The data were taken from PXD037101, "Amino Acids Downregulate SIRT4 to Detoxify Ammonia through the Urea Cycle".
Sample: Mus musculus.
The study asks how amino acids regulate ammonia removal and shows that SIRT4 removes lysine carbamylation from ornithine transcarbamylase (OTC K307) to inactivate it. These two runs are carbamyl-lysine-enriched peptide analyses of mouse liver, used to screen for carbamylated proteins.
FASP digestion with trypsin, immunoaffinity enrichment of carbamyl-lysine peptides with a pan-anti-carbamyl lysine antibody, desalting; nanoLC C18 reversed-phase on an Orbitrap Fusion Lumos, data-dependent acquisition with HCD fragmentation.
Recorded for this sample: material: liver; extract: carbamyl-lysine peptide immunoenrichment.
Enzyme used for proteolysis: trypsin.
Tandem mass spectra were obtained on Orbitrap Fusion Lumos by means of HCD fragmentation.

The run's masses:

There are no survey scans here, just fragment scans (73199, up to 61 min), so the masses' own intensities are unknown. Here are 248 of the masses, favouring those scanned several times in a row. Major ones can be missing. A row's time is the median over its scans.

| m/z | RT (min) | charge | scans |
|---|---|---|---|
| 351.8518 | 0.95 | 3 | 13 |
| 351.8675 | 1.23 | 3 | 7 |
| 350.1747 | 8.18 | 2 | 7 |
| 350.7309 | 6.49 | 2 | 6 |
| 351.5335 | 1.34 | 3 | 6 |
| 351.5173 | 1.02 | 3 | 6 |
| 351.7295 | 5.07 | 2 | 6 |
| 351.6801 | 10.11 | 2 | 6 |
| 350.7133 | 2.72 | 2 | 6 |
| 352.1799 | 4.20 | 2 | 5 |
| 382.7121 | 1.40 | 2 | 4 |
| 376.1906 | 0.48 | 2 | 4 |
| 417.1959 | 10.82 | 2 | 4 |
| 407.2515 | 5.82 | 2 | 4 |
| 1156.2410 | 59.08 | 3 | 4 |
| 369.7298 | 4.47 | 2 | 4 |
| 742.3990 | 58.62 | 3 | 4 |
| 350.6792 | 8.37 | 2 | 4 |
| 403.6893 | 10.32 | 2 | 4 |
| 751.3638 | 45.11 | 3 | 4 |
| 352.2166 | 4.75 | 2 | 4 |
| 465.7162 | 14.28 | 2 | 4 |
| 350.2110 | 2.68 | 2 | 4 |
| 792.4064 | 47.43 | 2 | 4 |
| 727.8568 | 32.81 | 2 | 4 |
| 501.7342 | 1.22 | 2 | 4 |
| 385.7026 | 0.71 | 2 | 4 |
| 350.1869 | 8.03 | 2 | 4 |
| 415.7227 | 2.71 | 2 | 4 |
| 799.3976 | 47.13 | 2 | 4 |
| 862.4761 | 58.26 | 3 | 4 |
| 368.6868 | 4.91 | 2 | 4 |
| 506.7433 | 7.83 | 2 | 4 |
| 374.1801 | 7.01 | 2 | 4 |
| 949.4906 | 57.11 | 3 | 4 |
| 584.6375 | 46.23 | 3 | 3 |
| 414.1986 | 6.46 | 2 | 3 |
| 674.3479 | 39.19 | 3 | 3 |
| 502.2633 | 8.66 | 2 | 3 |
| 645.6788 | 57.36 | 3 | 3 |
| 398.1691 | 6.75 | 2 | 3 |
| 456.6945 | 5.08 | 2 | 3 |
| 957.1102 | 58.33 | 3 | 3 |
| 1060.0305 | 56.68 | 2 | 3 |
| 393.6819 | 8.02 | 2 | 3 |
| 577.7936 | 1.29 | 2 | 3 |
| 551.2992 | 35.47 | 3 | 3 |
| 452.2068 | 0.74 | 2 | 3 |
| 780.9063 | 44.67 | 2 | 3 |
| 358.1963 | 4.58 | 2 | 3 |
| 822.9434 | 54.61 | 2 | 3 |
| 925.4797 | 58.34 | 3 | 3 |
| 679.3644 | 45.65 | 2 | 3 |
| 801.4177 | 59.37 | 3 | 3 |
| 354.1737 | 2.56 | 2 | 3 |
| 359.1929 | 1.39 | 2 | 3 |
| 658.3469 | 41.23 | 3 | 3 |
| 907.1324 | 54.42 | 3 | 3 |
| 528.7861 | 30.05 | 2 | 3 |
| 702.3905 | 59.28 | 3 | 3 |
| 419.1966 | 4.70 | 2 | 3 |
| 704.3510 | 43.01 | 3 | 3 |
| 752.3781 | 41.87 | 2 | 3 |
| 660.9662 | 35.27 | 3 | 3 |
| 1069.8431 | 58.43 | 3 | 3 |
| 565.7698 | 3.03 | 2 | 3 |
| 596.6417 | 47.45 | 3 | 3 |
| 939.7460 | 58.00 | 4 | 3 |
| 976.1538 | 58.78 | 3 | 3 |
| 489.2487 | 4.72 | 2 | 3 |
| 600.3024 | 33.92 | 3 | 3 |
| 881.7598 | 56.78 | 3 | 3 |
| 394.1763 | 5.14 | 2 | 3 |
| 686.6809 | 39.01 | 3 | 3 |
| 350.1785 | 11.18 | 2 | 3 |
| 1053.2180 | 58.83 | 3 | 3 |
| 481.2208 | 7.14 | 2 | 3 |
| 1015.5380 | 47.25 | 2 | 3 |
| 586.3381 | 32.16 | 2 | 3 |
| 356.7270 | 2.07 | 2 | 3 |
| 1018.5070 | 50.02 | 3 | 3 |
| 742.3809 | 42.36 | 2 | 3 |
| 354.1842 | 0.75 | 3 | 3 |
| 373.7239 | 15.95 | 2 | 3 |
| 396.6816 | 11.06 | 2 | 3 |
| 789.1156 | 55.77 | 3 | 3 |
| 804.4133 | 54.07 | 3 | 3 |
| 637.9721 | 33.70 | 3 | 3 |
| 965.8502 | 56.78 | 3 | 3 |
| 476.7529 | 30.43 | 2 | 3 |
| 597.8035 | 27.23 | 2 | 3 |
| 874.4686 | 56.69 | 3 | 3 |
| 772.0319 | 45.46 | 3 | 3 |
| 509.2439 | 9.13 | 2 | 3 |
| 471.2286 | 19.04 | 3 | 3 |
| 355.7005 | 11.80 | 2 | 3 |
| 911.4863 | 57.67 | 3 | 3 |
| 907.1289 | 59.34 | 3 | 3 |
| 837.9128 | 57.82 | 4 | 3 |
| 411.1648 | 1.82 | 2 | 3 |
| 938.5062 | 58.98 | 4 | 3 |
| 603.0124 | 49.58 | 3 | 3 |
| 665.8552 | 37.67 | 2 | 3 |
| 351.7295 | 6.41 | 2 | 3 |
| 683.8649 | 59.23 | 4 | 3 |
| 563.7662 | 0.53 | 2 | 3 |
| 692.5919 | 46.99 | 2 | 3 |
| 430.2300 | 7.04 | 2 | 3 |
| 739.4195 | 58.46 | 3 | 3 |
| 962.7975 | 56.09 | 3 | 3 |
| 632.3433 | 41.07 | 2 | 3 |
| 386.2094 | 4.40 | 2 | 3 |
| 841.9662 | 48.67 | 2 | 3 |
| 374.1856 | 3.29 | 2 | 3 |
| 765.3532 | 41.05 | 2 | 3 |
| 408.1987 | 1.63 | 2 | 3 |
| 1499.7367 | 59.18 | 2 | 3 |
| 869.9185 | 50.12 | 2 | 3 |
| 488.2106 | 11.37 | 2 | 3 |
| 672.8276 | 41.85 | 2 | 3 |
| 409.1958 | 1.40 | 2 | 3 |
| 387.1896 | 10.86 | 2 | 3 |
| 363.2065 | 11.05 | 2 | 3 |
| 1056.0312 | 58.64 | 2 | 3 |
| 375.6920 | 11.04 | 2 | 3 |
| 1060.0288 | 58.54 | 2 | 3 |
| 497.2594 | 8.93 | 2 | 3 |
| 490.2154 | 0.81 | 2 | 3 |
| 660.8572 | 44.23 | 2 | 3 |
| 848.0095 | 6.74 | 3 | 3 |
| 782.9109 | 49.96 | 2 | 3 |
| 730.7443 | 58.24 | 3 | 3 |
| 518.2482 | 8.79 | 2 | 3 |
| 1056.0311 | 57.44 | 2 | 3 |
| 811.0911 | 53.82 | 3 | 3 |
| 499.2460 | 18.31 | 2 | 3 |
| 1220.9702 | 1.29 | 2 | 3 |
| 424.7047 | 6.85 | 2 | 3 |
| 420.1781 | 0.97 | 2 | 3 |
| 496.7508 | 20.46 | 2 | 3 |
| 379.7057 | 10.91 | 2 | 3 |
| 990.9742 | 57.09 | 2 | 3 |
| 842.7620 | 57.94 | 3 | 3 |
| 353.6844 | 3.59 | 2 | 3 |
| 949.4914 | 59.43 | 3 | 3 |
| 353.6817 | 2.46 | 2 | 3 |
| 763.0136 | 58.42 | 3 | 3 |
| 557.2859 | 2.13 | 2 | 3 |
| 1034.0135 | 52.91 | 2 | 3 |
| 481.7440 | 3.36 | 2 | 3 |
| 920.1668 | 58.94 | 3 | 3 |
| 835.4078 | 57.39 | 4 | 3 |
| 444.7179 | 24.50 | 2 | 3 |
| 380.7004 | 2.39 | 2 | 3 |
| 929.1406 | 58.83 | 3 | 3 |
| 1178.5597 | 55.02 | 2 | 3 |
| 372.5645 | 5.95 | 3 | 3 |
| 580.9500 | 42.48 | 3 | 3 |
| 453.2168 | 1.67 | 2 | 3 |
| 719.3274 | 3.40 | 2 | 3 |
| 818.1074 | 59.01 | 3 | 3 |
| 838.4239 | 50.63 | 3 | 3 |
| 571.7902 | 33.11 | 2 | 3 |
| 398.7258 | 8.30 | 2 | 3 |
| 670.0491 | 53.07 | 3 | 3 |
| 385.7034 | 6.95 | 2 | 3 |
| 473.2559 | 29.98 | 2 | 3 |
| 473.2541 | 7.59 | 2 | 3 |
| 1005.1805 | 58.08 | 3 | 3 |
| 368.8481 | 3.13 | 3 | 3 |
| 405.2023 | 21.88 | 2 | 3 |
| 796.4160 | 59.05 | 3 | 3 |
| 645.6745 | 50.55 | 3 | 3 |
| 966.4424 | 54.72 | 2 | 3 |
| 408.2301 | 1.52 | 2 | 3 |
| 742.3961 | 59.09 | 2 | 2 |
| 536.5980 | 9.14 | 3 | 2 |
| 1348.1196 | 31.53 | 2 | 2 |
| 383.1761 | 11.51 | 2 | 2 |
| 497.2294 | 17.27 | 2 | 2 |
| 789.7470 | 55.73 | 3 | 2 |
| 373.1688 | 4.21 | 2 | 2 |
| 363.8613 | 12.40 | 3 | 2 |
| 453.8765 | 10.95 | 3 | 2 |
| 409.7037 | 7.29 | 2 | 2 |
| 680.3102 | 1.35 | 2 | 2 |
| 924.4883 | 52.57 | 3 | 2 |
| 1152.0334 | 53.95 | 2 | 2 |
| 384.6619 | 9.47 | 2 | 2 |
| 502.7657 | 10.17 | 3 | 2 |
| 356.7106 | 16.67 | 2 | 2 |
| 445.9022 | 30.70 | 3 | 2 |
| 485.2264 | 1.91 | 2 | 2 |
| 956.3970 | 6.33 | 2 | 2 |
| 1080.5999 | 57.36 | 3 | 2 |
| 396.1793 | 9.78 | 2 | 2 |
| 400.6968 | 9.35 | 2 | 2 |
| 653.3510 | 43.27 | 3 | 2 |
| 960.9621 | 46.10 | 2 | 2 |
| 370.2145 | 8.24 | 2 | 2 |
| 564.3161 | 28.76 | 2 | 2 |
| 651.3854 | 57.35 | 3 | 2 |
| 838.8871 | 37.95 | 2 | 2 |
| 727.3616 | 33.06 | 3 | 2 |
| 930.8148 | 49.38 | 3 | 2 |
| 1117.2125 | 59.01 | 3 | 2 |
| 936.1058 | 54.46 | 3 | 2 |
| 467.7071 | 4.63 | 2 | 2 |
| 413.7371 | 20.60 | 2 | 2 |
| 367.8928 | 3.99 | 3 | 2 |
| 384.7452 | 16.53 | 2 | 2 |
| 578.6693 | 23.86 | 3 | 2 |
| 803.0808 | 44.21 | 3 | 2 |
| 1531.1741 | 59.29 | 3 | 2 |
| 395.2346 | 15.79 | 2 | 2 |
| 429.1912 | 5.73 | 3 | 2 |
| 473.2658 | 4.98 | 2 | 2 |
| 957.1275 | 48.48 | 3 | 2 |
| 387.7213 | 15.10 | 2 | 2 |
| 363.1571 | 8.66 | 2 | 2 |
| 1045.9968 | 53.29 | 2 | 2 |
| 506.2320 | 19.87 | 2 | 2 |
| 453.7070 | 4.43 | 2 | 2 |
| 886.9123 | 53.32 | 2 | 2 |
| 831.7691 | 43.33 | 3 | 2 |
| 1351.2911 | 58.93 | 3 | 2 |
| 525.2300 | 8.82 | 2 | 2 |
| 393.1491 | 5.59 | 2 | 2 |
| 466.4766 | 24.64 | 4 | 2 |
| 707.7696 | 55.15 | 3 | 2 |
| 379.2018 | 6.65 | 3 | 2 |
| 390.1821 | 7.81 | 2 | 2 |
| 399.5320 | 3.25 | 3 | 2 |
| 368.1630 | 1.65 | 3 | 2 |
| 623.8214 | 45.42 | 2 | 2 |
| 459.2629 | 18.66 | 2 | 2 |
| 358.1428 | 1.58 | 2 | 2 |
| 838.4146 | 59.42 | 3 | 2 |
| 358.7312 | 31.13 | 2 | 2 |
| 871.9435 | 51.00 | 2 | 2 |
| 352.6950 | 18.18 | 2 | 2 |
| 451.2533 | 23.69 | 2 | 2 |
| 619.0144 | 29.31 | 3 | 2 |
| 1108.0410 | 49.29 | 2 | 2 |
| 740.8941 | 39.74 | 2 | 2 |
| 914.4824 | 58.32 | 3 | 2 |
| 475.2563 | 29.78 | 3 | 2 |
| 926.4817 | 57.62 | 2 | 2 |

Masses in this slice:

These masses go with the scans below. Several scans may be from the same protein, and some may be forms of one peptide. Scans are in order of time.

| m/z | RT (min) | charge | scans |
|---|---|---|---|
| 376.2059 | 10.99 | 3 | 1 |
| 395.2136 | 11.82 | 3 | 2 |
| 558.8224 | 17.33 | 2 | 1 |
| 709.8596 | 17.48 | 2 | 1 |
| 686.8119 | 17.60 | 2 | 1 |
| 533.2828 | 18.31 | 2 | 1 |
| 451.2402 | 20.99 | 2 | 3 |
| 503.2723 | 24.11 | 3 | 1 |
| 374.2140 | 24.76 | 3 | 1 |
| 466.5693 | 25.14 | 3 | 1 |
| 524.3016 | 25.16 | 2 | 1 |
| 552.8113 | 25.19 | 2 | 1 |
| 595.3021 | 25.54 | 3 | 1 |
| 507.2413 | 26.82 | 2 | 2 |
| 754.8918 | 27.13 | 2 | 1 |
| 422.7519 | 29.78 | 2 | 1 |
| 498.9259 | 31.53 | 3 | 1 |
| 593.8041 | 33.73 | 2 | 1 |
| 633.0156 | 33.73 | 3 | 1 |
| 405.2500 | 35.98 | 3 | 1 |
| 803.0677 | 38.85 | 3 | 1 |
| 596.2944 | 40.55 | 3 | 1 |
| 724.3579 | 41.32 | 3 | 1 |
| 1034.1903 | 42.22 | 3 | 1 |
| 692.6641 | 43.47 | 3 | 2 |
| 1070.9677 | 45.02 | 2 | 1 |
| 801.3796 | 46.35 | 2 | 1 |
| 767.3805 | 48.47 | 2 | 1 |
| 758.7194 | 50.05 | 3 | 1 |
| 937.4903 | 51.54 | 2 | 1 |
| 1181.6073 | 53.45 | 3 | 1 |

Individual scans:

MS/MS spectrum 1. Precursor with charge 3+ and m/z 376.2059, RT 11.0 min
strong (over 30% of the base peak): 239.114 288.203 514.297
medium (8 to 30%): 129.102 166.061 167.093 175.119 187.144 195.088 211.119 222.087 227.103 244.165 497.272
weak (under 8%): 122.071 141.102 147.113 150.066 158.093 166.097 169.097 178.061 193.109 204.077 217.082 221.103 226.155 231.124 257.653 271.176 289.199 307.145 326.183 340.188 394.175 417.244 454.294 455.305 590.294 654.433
Candidate peptides:
1) TLGKHPVSC[Carbamidomethyl]K [0.90]
From: Hydroxyacyl-coenzyme A dehydrogenase, mitochondrial (Hadh, Q61425)
Fragment annotation:
  147.113 y1
  307.145 y2
  394.175 y3
  590.294 y5
  129.102 y1-H2O
  187.144 a2
  244.165 a3

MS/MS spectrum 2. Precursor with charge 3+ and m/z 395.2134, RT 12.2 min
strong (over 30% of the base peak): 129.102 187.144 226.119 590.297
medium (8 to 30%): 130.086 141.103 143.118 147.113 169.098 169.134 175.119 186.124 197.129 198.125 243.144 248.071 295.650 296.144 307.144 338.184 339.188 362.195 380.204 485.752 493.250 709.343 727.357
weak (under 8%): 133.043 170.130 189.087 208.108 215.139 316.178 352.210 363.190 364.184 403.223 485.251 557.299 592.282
Relative to scan 1, this peptide measures about 57.02 Da heavier. Shared peaks include scan 1's y1, y2 and y5.
Candidate peptides:
1) TLGK[Carbamidomethyl]HPVSC[Carbamidomethyl]K [0.75]
2) anything else [0.25]
From: Hydroxyacyl-coenzyme A dehydrogenase, mitochondrial (Hadh, Q61425), if the peptide is right
Fragment annotation:
  147.113 y1
  307.144 y2
  493.250 y4
  590.297 y5
  295.650 y5++
  727.357 y6
  364.184 y6++
  485.251 y8++
  215.139 b2
  129.102 y1-H2O
  130.086 y1-NH3
  709.343 y6-H2O
  197.129 b2-H2O
  187.144 a2
  243.144 GK[Carbamidomethyl] internal
  248.071 SC[Carbamidomethyl] internal
  380.204 GK[Carbamidomethyl]H internal
  133.043 Imm-C(cam)

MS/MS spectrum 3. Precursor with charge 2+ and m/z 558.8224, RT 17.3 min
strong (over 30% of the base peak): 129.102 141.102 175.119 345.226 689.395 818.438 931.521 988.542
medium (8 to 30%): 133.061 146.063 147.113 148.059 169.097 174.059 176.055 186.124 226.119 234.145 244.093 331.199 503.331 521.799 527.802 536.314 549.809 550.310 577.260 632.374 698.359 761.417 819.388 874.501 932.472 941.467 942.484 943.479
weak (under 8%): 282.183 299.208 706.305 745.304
Candidate peptides:
1) K[Carbamidomethyl]GIEESLKR [0.25]
2) KGIEESLK[Carbamidomethyl]R [0.20]
3) KGIE[Carbamidomethyl]ESLKR [0.15]
4) KGIEE[Carbamidomethyl]SLKR [0.15]
5) anything else [0.25]
From: Hydroxyacyl-coenzyme A dehydrogenase, mitochondrial (Hadh, Q61425), if the peptide is right
Fragment annotation for the first candidate:
  175.119 y1
  503.331 y4
  632.374 y5
  761.417 y6
  874.501 y7
  931.521 y8
  226.119 b2-NH3
  550.310 prec-NH3++

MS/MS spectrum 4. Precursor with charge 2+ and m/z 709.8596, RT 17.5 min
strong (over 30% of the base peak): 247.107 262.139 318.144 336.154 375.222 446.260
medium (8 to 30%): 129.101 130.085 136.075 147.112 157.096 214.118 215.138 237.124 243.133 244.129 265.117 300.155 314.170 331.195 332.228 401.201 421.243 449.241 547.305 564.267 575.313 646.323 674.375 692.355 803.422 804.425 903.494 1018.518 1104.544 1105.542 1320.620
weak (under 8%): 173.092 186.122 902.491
Candidate peptides:
1) VGGTSDVEVNEK[Carbamidomethyl]K [0.75]
2) anything else [0.25]
From: 60 kDa heat shock protein, mitochondrial (Hspd1, P63038), if the peptide is right
Fragment annotation:
  147.112 y1
  332.228 y2
  575.313 y4
  674.375 y5
  803.422 y6
  902.491 y7
  1104.544 y9
  157.096 b2
  214.118 b3
  130.085 y1-NH3
  129.101 a2
  186.122 a3

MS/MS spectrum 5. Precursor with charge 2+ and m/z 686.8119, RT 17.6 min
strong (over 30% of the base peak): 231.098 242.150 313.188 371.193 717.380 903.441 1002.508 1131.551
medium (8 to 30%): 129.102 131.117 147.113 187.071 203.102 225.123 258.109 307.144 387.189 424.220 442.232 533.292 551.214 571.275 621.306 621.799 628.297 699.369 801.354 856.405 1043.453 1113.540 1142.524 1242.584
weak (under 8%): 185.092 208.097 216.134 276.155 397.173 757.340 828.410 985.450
Candidate peptides:
1) TEVNQIHEDC[Carbamidomethyl]K [0.99]
From: Alanine--glyoxylate aminotransferase 2, mitochondrial (Agxt2, Q3UEG6)
Fragment annotation:
  147.113 y1
  307.144 y2
  551.214 y4
  801.354 y6
  1043.453 y8
  1142.524 y9
  231.098 b2
  129.102 y1-H2O
  203.102 a2

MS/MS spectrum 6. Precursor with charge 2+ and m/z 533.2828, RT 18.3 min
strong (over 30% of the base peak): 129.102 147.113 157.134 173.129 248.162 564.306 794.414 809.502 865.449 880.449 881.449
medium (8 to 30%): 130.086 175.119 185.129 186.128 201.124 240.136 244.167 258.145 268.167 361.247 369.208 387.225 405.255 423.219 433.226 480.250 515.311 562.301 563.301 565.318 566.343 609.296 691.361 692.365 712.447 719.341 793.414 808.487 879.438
Candidate peptides:
1) SIAK[Carbamidomethyl]EGFEK [0.75]
2) anything else [0.25]
From: 60 kDa heat shock protein, mitochondrial (Hspd1, P63038), if the peptide is right
Fragment annotation:
  147.113 y1
  423.219 y3
  480.250 y4
  609.296 y5
  794.414 y6
  865.449 y7
  433.226 y7++
  201.124 b2
  129.102 y1-H2O
  130.086 y1-NH3
  258.145 y2-H2O
  173.129 a2
  244.167 a3

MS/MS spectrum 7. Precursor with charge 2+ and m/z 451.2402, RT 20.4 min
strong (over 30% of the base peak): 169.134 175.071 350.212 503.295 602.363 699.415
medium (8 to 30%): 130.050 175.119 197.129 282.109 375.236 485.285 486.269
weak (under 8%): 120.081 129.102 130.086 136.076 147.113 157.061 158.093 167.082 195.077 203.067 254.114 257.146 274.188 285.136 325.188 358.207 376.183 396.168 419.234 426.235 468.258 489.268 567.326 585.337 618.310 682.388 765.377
Candidate peptides:
1) DSPVQTVR [0.99]
From: Alanine--glyoxylate aminotransferase 2, mitochondrial (Agxt2, Q3UEG6)
Fragment annotation:
  175.119 y1
  274.188 y2
  375.236 y3
  503.295 y4
  602.363 y5
  699.415 y6
  350.212 y6++
  203.067 b2
  158.093 y1-NH3
  358.207 y3-NH3
  485.285 y4-H2O
  486.269 y4-NH3
  585.337 y5-NH3
  682.388 y6-NH3
  282.109 b3-H2O
  175.071 a2
  169.134 PV-CO internal
  197.129 PV internal
  325.188 PVQ internal
  426.235 PVQT internal

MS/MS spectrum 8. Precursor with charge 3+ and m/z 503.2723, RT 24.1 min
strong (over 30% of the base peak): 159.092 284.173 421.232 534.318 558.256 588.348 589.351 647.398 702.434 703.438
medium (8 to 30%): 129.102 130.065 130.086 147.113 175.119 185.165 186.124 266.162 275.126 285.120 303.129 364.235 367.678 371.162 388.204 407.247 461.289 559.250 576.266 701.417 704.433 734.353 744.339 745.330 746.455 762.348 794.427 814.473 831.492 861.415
Candidate peptides:
1) DSK[Carbamidomethyl]STWVILHHK [0.70]
2) anything else [0.30]
From: Cytochrome b5 (Cyb5a, P56395), if the peptide is right
Fragment annotation:
  147.113 y1
  284.173 y2
  421.232 y3
  534.318 y4
  647.398 y5
  576.266 b5
  762.348 b6
  861.415 b7
  129.102 y1-H2O
  130.086 y1-NH3
  266.162 y2-H2O
  371.162 b3-NH3
  558.256 b5-H2O
  744.339 b6-H2O
  734.353 a6
  364.235 ILH internal
  159.092 Imm-W

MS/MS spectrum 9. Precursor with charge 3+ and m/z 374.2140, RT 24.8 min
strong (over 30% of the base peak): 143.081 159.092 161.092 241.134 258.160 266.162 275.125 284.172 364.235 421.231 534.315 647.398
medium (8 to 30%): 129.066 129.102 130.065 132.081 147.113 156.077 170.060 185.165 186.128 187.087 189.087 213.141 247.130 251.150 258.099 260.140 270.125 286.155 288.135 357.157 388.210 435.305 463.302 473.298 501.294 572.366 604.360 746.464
Candidate peptides:
1) STWVILHHK [0.99]
From: Cytochrome b5 (Cyb5a, P56395)
Fragment annotation:
  147.113 y1
  284.172 y2
  421.231 y3
  534.315 y4
  647.398 y5
  746.464 y6
  189.087 b2
  129.102 y1-H2O
  266.162 y2-H2O
  357.157 b3-H2O
  161.092 a2
  247.130 HH-CO internal
  251.150 LH internal
  258.160 WV-CO internal
  260.140 TW-CO internal
  270.125 TW-H2O internal
  275.125 HH internal
  286.155 WV internal
  288.135 TW internal
  364.235 ILH internal
  388.210 LHH internal
  463.302 VILH internal
  501.294 ILHH internal
  159.092 Imm-W

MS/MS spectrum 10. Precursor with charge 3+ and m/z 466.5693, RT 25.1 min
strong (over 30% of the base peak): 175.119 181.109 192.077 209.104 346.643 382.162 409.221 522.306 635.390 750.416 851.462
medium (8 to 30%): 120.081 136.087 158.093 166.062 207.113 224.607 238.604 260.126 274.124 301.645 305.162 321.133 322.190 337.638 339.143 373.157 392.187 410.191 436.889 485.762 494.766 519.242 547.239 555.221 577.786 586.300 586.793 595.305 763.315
Candidate peptides:
1) AHSNHTDIISFR [0.99]
From: Alanine--glyoxylate aminotransferase 2, mitochondrial (Agxt2, Q3UEG6)
Fragment annotation:
  175.119 y1
  322.190 y2
  409.221 y3
  522.306 y4
  635.390 y5
  750.416 y6
  851.462 y7
  494.766 y8++
  595.305 y10++
  209.104 b2
  547.239 b5
  274.124 b5++
  763.315 b7
  382.162 b7++
  158.093 y1-NH3
  305.162 y2-NH3
  485.762 y8-H2O++
  586.300 y10-H2O++
  586.793 y10-NH3++
  373.157 b7-H2O++
  181.109 a2
  519.242 a5
  321.133 HSN-H2O internal
  339.143 HSN internal
  120.081 Imm-F

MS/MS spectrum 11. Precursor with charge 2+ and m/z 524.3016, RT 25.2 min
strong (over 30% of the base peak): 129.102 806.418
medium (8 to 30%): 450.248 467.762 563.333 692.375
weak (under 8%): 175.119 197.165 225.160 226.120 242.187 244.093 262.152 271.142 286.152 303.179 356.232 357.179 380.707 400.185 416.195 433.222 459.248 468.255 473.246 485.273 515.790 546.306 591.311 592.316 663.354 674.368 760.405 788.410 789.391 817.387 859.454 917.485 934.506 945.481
Candidate peptides:
1) LKNELFQR [0.99]
From: Hydroxyacyl-coenzyme A dehydrogenase, mitochondrial (Hadh, Q61425)
Fragment annotation:
  175.119 y1
  303.179 y2
  450.248 y3
  563.333 y4
  692.375 y5
  806.418 y6
  934.506 y7
  467.762 y7++
  242.187 b2
  356.232 b3
  485.273 b4
  286.152 y2-NH3
  433.222 y3-NH3
  546.306 y4-NH3
  674.368 y5-H2O
  788.410 y6-H2O
  789.391 y6-NH3
  917.485 y7-NH3
  459.248 y7-NH3++
  225.160 b2-NH3
  515.790 prec-NH3++
  244.093 NE internal
  357.179 NEL internal

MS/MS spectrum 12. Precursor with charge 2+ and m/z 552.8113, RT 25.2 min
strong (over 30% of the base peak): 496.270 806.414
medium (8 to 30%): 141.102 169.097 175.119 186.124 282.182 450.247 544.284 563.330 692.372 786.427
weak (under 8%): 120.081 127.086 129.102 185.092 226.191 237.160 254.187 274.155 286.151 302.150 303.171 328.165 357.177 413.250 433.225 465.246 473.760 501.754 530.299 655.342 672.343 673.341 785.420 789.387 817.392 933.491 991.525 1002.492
Relative to scan 11, this peptide measures about 57.02 Da heavier. Recurring here: that scan's y1, y3, y4, y5 and y6. Shifted by that mass, divided by the ion's charge: that scan's b3 to 413.250, y7 to 991.525, y7++ to 496.270.
Candidate peptides:
1) LK[Carbamidomethyl]NELFQR [0.90]
From: Hydroxyacyl-coenzyme A dehydrogenase, mitochondrial (Hadh, Q61425)
Fragment annotation:
  175.119 y1
  450.247 y3
  563.330 y4
  692.372 y5
  806.414 y6
  991.525 y7
  496.270 y7++
  413.250 b3
  286.151 y2-NH3
  789.387 y6-NH3
  282.182 b2-NH3
  785.420 b6-NH3
  357.177 NEL internal
  120.081 Imm-F

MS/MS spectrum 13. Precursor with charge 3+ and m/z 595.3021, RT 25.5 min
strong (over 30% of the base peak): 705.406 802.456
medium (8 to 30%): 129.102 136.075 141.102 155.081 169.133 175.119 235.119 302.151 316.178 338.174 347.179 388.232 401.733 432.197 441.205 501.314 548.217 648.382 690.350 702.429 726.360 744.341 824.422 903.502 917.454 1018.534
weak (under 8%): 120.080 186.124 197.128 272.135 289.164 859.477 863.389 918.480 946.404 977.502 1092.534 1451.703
Candidate peptides:
1) HPVSC[Carbamidomethyl]K[Carbamidomethyl]DTPGFIVNR [0.75]
2) anything else [0.25]
From: Hydroxyacyl-coenzyme A dehydrogenase, mitochondrial (Hadh, Q61425), if the peptide is right
Fragment annotation:
  175.119 y1
  289.164 y2
  388.232 y3
  501.314 y4
  648.382 y5
  705.406 y6
  802.456 y7
  401.733 y7++
  903.502 y8
  1018.534 y9
  235.119 b2
  441.205 b7++
  272.135 y2-NH3
  316.178 b3-H2O
  863.389 b7-H2O
  432.197 b7-H2O++
  155.081 PG internal
  169.133 PV-CO internal
  197.128 PV internal
  302.151 PGF internal
  548.217 SC[Carbamidomethyl]K[Carbamidomethyl]D internal
  120.080 Imm-F

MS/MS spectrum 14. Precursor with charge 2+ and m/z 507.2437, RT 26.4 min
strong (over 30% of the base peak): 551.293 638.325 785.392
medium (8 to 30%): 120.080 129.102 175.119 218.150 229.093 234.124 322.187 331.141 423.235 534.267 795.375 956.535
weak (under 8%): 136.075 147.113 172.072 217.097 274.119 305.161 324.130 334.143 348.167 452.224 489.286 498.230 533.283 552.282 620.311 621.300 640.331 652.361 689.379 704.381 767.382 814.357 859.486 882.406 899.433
Candidate peptides:
1) GGNFSQTFR [0.99]
From: Alanine--glyoxylate aminotransferase 2, mitochondrial (Agxt2, Q3UEG6)
Fragment annotation:
  175.119 y1
  322.187 y2
  423.235 y3
  551.293 y4
  638.325 y5
  785.392 y6
  899.433 y7
  229.093 b3
  305.161 y2-NH3
  533.283 y4-H2O
  534.267 y4-NH3
  620.311 y5-H2O
  621.300 y5-NH3
  767.382 y6-H2O
  882.406 y7-NH3
  172.072 GN internal
  120.080 Imm-F

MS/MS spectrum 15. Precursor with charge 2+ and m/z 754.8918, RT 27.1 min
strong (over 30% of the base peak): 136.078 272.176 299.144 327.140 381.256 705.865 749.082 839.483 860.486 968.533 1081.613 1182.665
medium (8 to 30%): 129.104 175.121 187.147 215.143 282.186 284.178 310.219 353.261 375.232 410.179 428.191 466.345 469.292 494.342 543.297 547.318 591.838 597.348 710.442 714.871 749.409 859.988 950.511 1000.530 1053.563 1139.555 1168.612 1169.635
Candidate peptides:
1) YYTLEEIQK[Carbamidomethyl]HK [0.75]
2) anything else [0.25]
From: Cytochrome b5 (Cyb5a, P56395), if the peptide is right
Fragment annotation:
  284.178 y2
  469.292 y3
  597.348 y4
  710.442 y5
  839.483 y6
  968.533 y7
  1081.613 y8
  1182.665 y9
  591.838 y9++
  327.140 b2
  428.191 b3
  129.104 y1-H2O
  950.511 y7-H2O
  410.179 b3-H2O
  299.144 a2
  187.147 TL-CO internal
  215.143 TL internal
  136.078 Imm-Y

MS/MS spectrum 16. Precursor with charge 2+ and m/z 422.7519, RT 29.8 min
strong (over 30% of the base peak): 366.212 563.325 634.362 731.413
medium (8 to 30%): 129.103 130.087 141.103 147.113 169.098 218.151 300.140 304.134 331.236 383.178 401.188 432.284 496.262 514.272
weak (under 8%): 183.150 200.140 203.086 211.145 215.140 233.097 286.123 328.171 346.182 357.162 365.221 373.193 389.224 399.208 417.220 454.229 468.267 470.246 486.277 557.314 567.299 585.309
Candidate peptides:
1) IPAMTIAK [0.99]
From: 60 kDa heat shock protein, mitochondrial (Hspd1, P63038)
Fragment annotation:
  147.113 y1
  218.151 y2
  331.236 y3
  432.284 y4
  563.325 y5
  634.362 y6
  731.413 y7
  366.212 y7++
  211.145 b2
  514.272 b5
  129.103 y1-H2O
  130.087 y1-NH3
  200.140 y2-H2O
  496.262 b5-H2O
  183.150 a2
  486.277 a5
  141.103 PA-CO internal
  169.098 PA internal
  203.086 AM internal
  215.140 TI internal
  233.097 MT internal
  286.123 AMT-H2O internal
  300.140 PAM internal
  304.134 AMT internal
  328.171 MTI-H2O internal
  346.182 MTI internal
  401.188 PAMT internal
  417.220 AMTI internal
  585.309 PAMTIA internal

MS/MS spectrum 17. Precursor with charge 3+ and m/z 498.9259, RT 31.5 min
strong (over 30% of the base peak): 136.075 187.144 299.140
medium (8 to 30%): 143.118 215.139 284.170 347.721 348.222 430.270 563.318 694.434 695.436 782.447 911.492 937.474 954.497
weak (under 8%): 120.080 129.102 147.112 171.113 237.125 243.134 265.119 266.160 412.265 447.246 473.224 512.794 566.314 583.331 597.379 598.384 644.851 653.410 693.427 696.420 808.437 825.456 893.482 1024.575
Candidate peptides: unidentified

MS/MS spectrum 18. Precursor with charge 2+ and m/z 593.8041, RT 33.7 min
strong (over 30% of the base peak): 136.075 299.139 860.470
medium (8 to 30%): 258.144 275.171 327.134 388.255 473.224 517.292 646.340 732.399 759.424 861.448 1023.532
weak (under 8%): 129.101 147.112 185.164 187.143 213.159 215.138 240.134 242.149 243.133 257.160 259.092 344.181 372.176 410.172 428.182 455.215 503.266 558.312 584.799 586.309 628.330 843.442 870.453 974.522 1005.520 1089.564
Candidate peptides:
1) YYTLEEIQK [0.99]
From: Cytochrome b5 (Cyb5a, P56395)
Fragment annotation:
  147.112 y1
  275.171 y2
  388.255 y3
  517.292 y4
  646.340 y5
  759.424 y6
  860.470 y7
  1023.532 y8
  327.134 b2
  428.182 b3
  129.101 y1-H2O
  257.160 y2-H2O
  258.144 y2-NH3
  628.330 y5-H2O
  843.442 y7-NH3
  1005.520 y8-H2O
  503.266 y8-H2O++
  410.172 b3-H2O
  299.139 a2
  584.799 prec-H2O++
  187.143 TL-CO internal
  215.138 TL internal
  242.149 IQ internal
  243.133 LE internal
  259.092 EE internal
  344.181 TLE internal
  372.176 LEE internal
  473.224 TLEE internal
  136.075 Imm-Y

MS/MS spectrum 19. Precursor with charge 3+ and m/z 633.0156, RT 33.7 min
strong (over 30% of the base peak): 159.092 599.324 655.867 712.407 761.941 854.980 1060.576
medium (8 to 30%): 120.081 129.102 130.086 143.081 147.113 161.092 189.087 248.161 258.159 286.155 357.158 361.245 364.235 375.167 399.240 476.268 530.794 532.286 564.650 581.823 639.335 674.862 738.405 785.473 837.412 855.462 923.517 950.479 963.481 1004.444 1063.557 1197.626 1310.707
Compared with scan 9, this peptide measures about 776.40 Da heavier. Recurring here: that scan's b2 and y1. Moved by the same mass: scan 9's y2 to 1060.576 (y8 here), y3 to 1197.626 (y9 here), y4 to 1310.707 (y10 here).
Candidate peptides:
1) STWVILHHK[Carbamidomethyl]VYDLTK [0.90]
From: Cytochrome b5 (Cyb5a, P56395)
Fragment annotation:
  147.113 y1
  248.161 y2
  361.245 y3
  476.268 y4
  639.335 y5
  738.405 y6
  923.517 y7
  1060.576 y8
  530.794 y8++
  1197.626 y9
  599.324 y9++
  1310.707 y10
  655.867 y10++
  712.407 y11++
  761.941 y12++
  854.980 y13++
  189.087 b2
  375.167 b3
  129.102 y1-H2O
  130.086 y1-NH3
  357.158 b3-H2O
  161.092 a2
  258.159 WV-CO internal
  286.155 WV internal
  364.235 ILH internal
  399.240 WVI internal
  159.092 Imm-W

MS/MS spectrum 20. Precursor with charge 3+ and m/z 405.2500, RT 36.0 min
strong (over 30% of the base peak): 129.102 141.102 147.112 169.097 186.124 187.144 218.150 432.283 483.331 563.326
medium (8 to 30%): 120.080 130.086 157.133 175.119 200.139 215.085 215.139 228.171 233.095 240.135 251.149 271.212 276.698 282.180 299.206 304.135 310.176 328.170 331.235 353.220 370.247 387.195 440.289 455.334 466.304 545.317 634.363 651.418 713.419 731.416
Candidate peptides:
1) ALK[Carbamidomethyl]IPAMTIAK [0.45]
2) [Carbamidomethyl]-ALKIPAMTIAK [0.30]
3) anything else [0.25]
From: 60 kDa heat shock protein, mitochondrial (Hspd1, P63038), if the peptide is right
Fragment annotation for the first candidate:
  147.112 y1
  218.150 y2
  331.235 y3
  432.283 y4
  563.326 y5
  634.363 y6
  731.416 y7
  370.247 b3
  483.331 b4
  651.418 b6
  129.102 y1-H2O
  130.086 y1-NH3
  200.139 y2-H2O
  545.317 y5-H2O
  353.220 b3-NH3
  466.304 b4-NH3
  282.180 b5-NH3++
  157.133 a2
  455.334 a4
  141.102 PA-CO internal
  169.097 PA internal
  187.144 TI-CO internal
  215.085 MT-H2O internal
  215.139 TI internal
  233.095 MT internal
  304.135 AMT internal

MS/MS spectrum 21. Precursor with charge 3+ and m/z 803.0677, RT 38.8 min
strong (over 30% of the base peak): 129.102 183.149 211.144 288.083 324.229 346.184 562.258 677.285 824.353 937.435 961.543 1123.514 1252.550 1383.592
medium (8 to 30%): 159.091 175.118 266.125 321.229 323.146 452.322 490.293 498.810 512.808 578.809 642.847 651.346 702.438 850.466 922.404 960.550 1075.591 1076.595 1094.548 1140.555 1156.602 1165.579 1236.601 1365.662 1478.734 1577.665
Candidate peptides:
1) KPLLLHQGHMEWLFDSEGNR [0.99]
From: Alanine--glyoxylate aminotransferase 2, mitochondrial (Agxt2, Q3UEG6)
Fragment annotation:
  175.118 y1
  346.184 y3
  562.258 y5
  677.285 y6
  824.353 y7
  937.435 y8
  1123.514 y9
  1252.550 y10
  1383.592 y11
  1577.665 y13
  452.322 b4
  512.808 b9++
  642.847 b11++
  321.229 b3-H2O
  183.149 PL-CO internal
  211.144 PL internal
  266.125 HQ internal
  323.146 HQG internal
  324.229 PLL internal
  159.091 Imm-W

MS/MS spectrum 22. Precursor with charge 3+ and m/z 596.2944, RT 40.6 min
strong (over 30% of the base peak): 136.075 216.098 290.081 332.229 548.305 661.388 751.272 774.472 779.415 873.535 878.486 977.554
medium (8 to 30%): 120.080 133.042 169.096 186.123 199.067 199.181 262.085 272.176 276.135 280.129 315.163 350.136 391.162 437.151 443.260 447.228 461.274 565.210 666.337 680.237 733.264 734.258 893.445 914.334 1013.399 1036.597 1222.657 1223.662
Candidate peptides:
1) C[Carbamidomethyl]EFQDAYVLLSEKK[Carbamidomethyl] [0.45]
2) C[Carbamidomethyl]EFQDAYVLLSEK[Carbamidomethyl]K [0.30]
3) anything else [0.25]
From: 60 kDa heat shock protein, mitochondrial (Hspd1, P63038), if the peptide is right
Fragment annotation for the first candidate:
  332.229 y2
  461.274 y3
  548.305 y4
  661.388 y5
  774.472 y6
  873.535 y7
  1036.597 y8
  1222.657 y10
  290.081 b2
  437.151 b3
  565.210 b4
  680.237 b5
  751.272 b6
  914.334 b7
  1013.399 b8
  186.123 y1-H2O
  443.260 y3-H2O
  733.264 b6-H2O
  734.258 b6-NH3
  133.042 a1
  262.085 a2
  276.135 FQ internal
  350.136 DAY internal
  391.162 FQD internal
  120.080 Imm-F
  136.075 Imm-Y
  1223.662 y10 13C

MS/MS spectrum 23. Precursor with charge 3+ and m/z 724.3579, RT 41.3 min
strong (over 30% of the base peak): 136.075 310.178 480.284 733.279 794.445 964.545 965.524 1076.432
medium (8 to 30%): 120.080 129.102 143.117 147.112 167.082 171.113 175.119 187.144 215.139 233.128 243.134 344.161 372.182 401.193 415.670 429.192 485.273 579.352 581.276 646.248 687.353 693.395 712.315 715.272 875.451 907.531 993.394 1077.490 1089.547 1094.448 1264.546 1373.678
Candidate peptides:
1) GAYHGC[Carbamidomethyl]SPYTLGLTNVGIYK [0.99]
From: Alanine--glyoxylate aminotransferase 2, mitochondrial (Agxt2, Q3UEG6)
Fragment annotation:
  147.112 y1
  310.178 y2
  480.284 y4
  579.352 y5
  693.395 y6
  794.445 y7
  907.531 y8
  964.545 y9
  429.192 b4
  646.248 b6
  733.279 b7
  415.670 b8++
  993.394 b9
  1094.448 b10
  1264.546 b12
  129.102 y1-H2O
  715.272 b7-H2O
  1076.432 b10-H2O
  401.193 a4
  143.117 LG-CO internal
  171.113 LG internal
  187.144 TL-CO internal
  215.139 TL internal
  136.075 Imm-Y

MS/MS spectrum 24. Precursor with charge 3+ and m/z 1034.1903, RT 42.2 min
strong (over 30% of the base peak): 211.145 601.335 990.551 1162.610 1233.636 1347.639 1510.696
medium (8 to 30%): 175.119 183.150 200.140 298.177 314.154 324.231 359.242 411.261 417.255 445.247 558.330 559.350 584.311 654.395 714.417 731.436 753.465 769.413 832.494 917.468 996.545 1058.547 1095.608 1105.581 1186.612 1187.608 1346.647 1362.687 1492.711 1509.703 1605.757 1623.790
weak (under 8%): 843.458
Candidate peptides:
1) NIGAK[Carbamidomethyl]LVQDVANNTNEEAGDGTTTATVLAR [0.65]
2) [Carbamidomethyl]-NIGAKLVQDVANNTNEEAGDGTTTATVLAR [0.05]
3) anything else [0.30]
From: 60 kDa heat shock protein, mitochondrial (Hspd1, P63038), if the peptide is right
Fragment annotation for the first candidate:
  175.119 y1
  359.242 y3
  559.350 y5
  731.436 y7
  832.494 y8
  990.551 y10
  1105.581 y11
  1162.610 y12
  1233.636 y13
  1362.687 y14
  1605.757 y16
  654.395 b6
  753.465 b7
  996.545 b9
  1095.608 b10
  714.417 y7-NH3
  200.140 a2

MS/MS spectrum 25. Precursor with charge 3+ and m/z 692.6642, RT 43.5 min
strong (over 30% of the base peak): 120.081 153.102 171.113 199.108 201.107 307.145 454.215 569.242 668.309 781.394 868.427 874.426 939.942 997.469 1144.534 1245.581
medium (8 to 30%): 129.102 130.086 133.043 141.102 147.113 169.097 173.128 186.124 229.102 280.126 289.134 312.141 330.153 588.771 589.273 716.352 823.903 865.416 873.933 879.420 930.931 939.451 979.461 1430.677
Candidate peptides:
1) TPMTSQK[Carbamidomethyl]TFESLVDFC[Carbamidomethyl]K [0.70]
2) anything else [0.30]
From: Hydroxyacyl-coenzyme A dehydrogenase, mitochondrial (Hadh, Q61425), if the peptide is right
Fragment annotation:
  147.113 y1
  307.145 y2
  454.215 y3
  569.242 y4
  668.309 y5
  781.394 y6
  868.427 y7
  997.469 y8
  1144.534 y9
  1245.581 y10
  873.933 y14++
  939.451 y15++
  199.108 b2
  330.153 b3
  129.102 y1-H2O
  130.086 y1-NH3
  289.134 y2-H2O
  979.461 y8-H2O
  865.416 y14-NH3++
  930.931 y15-NH3++
  312.141 b3-H2O
  171.113 a2
  201.107 PM-CO internal
  229.102 PM internal
  120.081 Imm-F
  133.043 Imm-C(cam)

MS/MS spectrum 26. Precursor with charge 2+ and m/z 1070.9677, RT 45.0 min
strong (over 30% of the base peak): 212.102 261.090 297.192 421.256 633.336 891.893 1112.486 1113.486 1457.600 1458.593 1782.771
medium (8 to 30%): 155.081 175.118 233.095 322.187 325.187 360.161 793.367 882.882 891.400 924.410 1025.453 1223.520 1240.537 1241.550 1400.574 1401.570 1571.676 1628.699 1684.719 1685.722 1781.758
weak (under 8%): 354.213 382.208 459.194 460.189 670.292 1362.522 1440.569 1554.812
Candidate peptides:
1) MEVPGGIGC[Carbamidomethyl]QSTMC[Carbamidomethyl]PDVFR [0.99]
From: Alanine--glyoxylate aminotransferase 2, mitochondrial (Agxt2, Q3UEG6)
Fragment annotation:
  175.118 y1
  322.187 y2
  421.256 y3
  633.336 y5
  793.367 y6
  924.410 y7
  1025.453 y8
  1112.486 y9
  1240.537 y10
  1400.574 y11
  1457.600 y12
  1684.719 y15
  1781.758 y16
  891.400 y16++
  261.090 b2
  360.161 b3
  1223.520 y10-NH3
  1440.569 y12-NH3
  882.882 y16-NH3++
  233.095 a2
  155.081 PG internal
  212.102 PGG internal
  325.187 PGGI internal
  382.208 PGGIG internal
  1113.486 y9 13C
  1241.550 y10 13C
  1401.570 y11 13C

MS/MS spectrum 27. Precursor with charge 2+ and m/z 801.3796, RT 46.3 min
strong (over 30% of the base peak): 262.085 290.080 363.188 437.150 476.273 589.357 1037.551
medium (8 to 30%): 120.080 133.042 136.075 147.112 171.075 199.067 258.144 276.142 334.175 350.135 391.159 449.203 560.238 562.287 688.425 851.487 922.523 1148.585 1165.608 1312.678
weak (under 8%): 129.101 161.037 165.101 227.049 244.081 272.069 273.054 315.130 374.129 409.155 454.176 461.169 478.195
Candidate peptides:
1) C[Carbamidomethyl]EFQDAYVLLSEK [0.99]
From: 60 kDa heat shock protein, mitochondrial (Hspd1, P63038)
Fragment annotation:
  147.112 y1
  363.188 y3
  476.273 y4
  589.357 y5
  688.425 y6
  851.487 y7
  922.523 y8
  1037.551 y9
  1165.608 y10
  1312.678 y11
  290.080 b2
  437.150 b3
  129.101 y1-H2O
  258.144 y2-H2O
  1148.585 y10-NH3
  272.069 b2-H2O
  133.042 a1
  262.085 a2
  409.155 a3
  315.130 QDA internal
  334.175 AYV internal
  350.135 DAY internal
  391.159 FQD internal
  449.203 DAYV internal
  478.195 QDAY internal
  120.080 Imm-F
  136.075 Imm-Y

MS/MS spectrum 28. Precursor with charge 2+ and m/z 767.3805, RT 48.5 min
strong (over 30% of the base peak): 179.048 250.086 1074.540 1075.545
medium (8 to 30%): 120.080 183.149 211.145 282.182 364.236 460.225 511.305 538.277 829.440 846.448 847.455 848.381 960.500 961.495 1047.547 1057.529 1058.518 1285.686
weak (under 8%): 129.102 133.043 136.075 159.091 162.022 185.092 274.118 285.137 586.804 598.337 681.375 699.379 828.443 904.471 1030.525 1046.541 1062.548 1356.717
Candidate peptides:
1) LLHFSTFGGNPLAC[Carbamidomethyl] [0.99]
From: Alanine--glyoxylate aminotransferase 2, mitochondrial (Agxt2, Q3UEG6)
Fragment annotation:
  179.048 y1
  250.086 y2
  460.225 y4
  364.236 b3
  511.305 b4
  598.337 b5
  699.379 b6
  846.448 b7
  960.500 b9
  1074.540 b10
  681.375 b6-H2O
  828.443 b7-H2O
  1046.541 a10
  183.149 PL-CO internal
  211.145 PL internal
  282.182 PLA internal
  285.137 HF internal
  120.080 Imm-F
  133.043 Imm-C(cam)

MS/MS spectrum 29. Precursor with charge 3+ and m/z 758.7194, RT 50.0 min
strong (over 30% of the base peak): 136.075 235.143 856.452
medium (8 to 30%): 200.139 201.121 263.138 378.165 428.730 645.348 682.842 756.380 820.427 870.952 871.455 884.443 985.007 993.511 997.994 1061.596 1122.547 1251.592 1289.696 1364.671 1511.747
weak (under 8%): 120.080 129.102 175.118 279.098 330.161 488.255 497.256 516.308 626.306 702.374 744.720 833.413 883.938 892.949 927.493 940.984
Candidate peptides: no peptide assigned

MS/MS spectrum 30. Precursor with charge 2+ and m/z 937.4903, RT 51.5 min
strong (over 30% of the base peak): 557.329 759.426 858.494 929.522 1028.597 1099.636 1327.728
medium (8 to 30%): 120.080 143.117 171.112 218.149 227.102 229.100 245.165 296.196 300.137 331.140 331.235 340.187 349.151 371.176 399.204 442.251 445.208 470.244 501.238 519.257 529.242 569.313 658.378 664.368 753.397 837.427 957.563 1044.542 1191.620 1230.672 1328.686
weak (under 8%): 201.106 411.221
Candidate peptides:
1) GIGN[Deamidated]GFPMAAVVTTPEIAK [0.85]
2) anything else [0.15]
From: Alanine--glyoxylate aminotransferase 2, mitochondrial (Agxt2, Q3UEG6)
Fragment annotation:
  218.149 y2
  331.235 y3
  557.329 y5
  658.378 y6
  759.426 y7
  858.494 y8
  957.563 y9
  1028.597 y10
  1099.636 y11
  1230.672 y12
  1327.728 y13
  664.368 y13++
  171.112 b2
  529.242 b6-H2O
  143.117 a2
  201.106 PM-CO internal
  227.102 PE internal
  229.100 PM internal
  300.137 PMA internal
  340.187 PEI internal
  371.176 PMAA internal
  411.221 PEIA internal
  470.244 PMAAV internal
  569.313 PMAAVV internal
  120.080 Imm-F

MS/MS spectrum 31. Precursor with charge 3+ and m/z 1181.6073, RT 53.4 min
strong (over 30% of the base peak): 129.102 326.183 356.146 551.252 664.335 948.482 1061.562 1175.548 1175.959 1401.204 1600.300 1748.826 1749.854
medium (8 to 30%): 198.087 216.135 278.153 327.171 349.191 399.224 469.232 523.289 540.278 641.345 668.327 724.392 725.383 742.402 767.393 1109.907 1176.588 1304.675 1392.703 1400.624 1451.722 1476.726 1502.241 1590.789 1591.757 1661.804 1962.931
Candidate peptides:
1) QSKPVTTPEEIAQVATISAN[Deamidated]GDKDIGNIISDAMK [0.75]
2) QSKPVTTPEEIAQ[Deamidated]VATISANGDKDIGNIISDAMK [0.10]
From: 60 kDa heat shock protein, mitochondrial (Hspd1, P63038)
Fragment annotation for the first candidate:
  278.153 y2
  349.191 y3
  551.252 y5
  664.335 y6
  948.482 y9
  1061.562 y10
  1176.588 y11
  1304.675 y12
  1476.726 y14
  1591.757 y15
  1749.854 y17
  1401.204 y27++
  1451.722 y28++
  1502.241 y29++
  1600.300 y31++
  1109.907 y32+++
  742.402 b7
  641.345 b12++
  129.102 y1-H2O
  198.087 b2-H2O
  326.183 b3-H2O
  327.171 b3-NH3
  523.289 b5-NH3
  724.392 b7-H2O
  725.383 b7-NH3
  540.278 b10-H2O++
  1392.703 b13-NH3
  216.135 SK internal
  356.146 PEE internal
  399.224 PVTT internal
  469.232 PEEI internal
  668.327 PEEIAQ internal

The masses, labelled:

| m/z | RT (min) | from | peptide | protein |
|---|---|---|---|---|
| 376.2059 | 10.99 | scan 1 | TLGKHPVSC[Carbamidomethyl]K | Hadh |
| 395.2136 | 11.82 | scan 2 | TLGK[Carbamidomethyl]HPVSC[Carbamidomethyl]K (uncertain) | Hadh, if the peptide is right |
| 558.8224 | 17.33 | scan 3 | K[Carbamidomethyl]GIEESLKR (only a guess) | Hadh, if the peptide is right |
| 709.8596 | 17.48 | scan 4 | VGGTSDVEVNEK[Carbamidomethyl]K (uncertain) | Hspd1, if the peptide is right |
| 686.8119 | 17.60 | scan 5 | TEVNQIHEDC[Carbamidomethyl]K | Agxt2 |
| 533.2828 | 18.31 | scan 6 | SIAK[Carbamidomethyl]EGFEK (uncertain) | Hspd1, if the peptide is right |
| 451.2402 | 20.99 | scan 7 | DSPVQTVR | Agxt2 |
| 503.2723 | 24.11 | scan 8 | DSK[Carbamidomethyl]STWVILHHK (uncertain) | Cyb5a, if the peptide is right |
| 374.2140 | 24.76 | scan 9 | STWVILHHK | Cyb5a |
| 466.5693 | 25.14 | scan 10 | AHSNHTDIISFR | Agxt2 |
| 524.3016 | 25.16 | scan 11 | LKNELFQR | Hadh |
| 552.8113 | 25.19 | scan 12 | LK[Carbamidomethyl]NELFQR | Hadh |
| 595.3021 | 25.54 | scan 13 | HPVSC[Carbamidomethyl]K[Carbamidomethyl]DTPGFIVNR (uncertain) | Hadh, if the peptide is right |
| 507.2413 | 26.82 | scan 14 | GGNFSQTFR | Agxt2 |
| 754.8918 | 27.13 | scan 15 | YYTLEEIQK[Carbamidomethyl]HK (uncertain) | Cyb5a, if the peptide is right |
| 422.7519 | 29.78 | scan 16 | IPAMTIAK | Hspd1 |
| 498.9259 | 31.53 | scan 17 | unassigned | - |
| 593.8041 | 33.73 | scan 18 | YYTLEEIQK | Cyb5a |
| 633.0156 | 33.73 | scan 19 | STWVILHHK[Carbamidomethyl]VYDLTK | Cyb5a |
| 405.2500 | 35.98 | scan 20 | ALK[Carbamidomethyl]IPAMTIAK (only a guess) | Hspd1, if the peptide is right |
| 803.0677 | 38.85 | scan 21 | KPLLLHQGHMEWLFDSEGNR | Agxt2 |
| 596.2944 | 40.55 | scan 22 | C[Carbamidomethyl]EFQDAYVLLSEKK[Carbamidomethyl] (only a guess) | Hspd1, if the peptide is right |
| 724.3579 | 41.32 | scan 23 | GAYHGC[Carbamidomethyl]SPYTLGLTNVGIYK | Agxt2 |
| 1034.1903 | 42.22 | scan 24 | NIGAK[Carbamidomethyl]LVQDVANNTNEEAGDGTTTATVLAR (uncertain) | Hspd1, if the peptide is right |
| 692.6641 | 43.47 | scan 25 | TPMTSQK[Carbamidomethyl]TFESLVDFC[Carbamidomethyl]K (uncertain) | Hadh, if the peptide is right |
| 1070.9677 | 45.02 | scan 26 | MEVPGGIGC[Carbamidomethyl]QSTMC[Carbamidomethyl]PDVFR | Agxt2 |
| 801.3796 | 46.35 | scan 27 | C[Carbamidomethyl]EFQDAYVLLSEK | Hspd1 |
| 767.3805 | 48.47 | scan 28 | LLHFSTFGGNPLAC[Carbamidomethyl] | Agxt2 |
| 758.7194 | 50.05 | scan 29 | unassigned | - |
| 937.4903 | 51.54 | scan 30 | GIGN[Deamidated]GFPMAAVVTTPEIAK | Agxt2 |
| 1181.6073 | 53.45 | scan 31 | QSKPVTTPEEIAQVATISAN[Deamidated]GDKDIGNIISDAMK (site uncertain) | Hspd1 |

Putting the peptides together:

- Scans 1, 11 and 12: 2 peptides of Hydroxyacyl-coenzyme A dehydrogenase, mitochondrial (Hadh, Q61425). These scans cover residues 126-133 and 203-212 of its 314 residues. Scans 2, 3, 13 and 25 may belong here too.
- Scans 5, 7, 10, 14, 21, 23, 26, 28 and 30: 9 peptides of Alanine--glyoxylate aminotransferase 2, mitochondrial (Agxt2, Q3UEG6). These scans cover residues 83-102, 182-232, 242-249, 350-368, 374-387, 454-464 and 473-481 of its 513 residues.
- Scans 9, 18 and 19: 3 peptides of Cytochrome b5 (Cyb5a, P56395). These scans cover residues 11-19 and 25-39 of its 134 residues. Scans 8 and 15 may belong here too.
- Scans 16, 27 and 31: 3 peptides of 60 kDa heat shock protein, mitochondrial (Hspd1, P63038). These scans cover residues 158-191, 237-249 and 474-481 of its 573 residues. Scans 4, 6, 20, 22 and 24 may belong here too.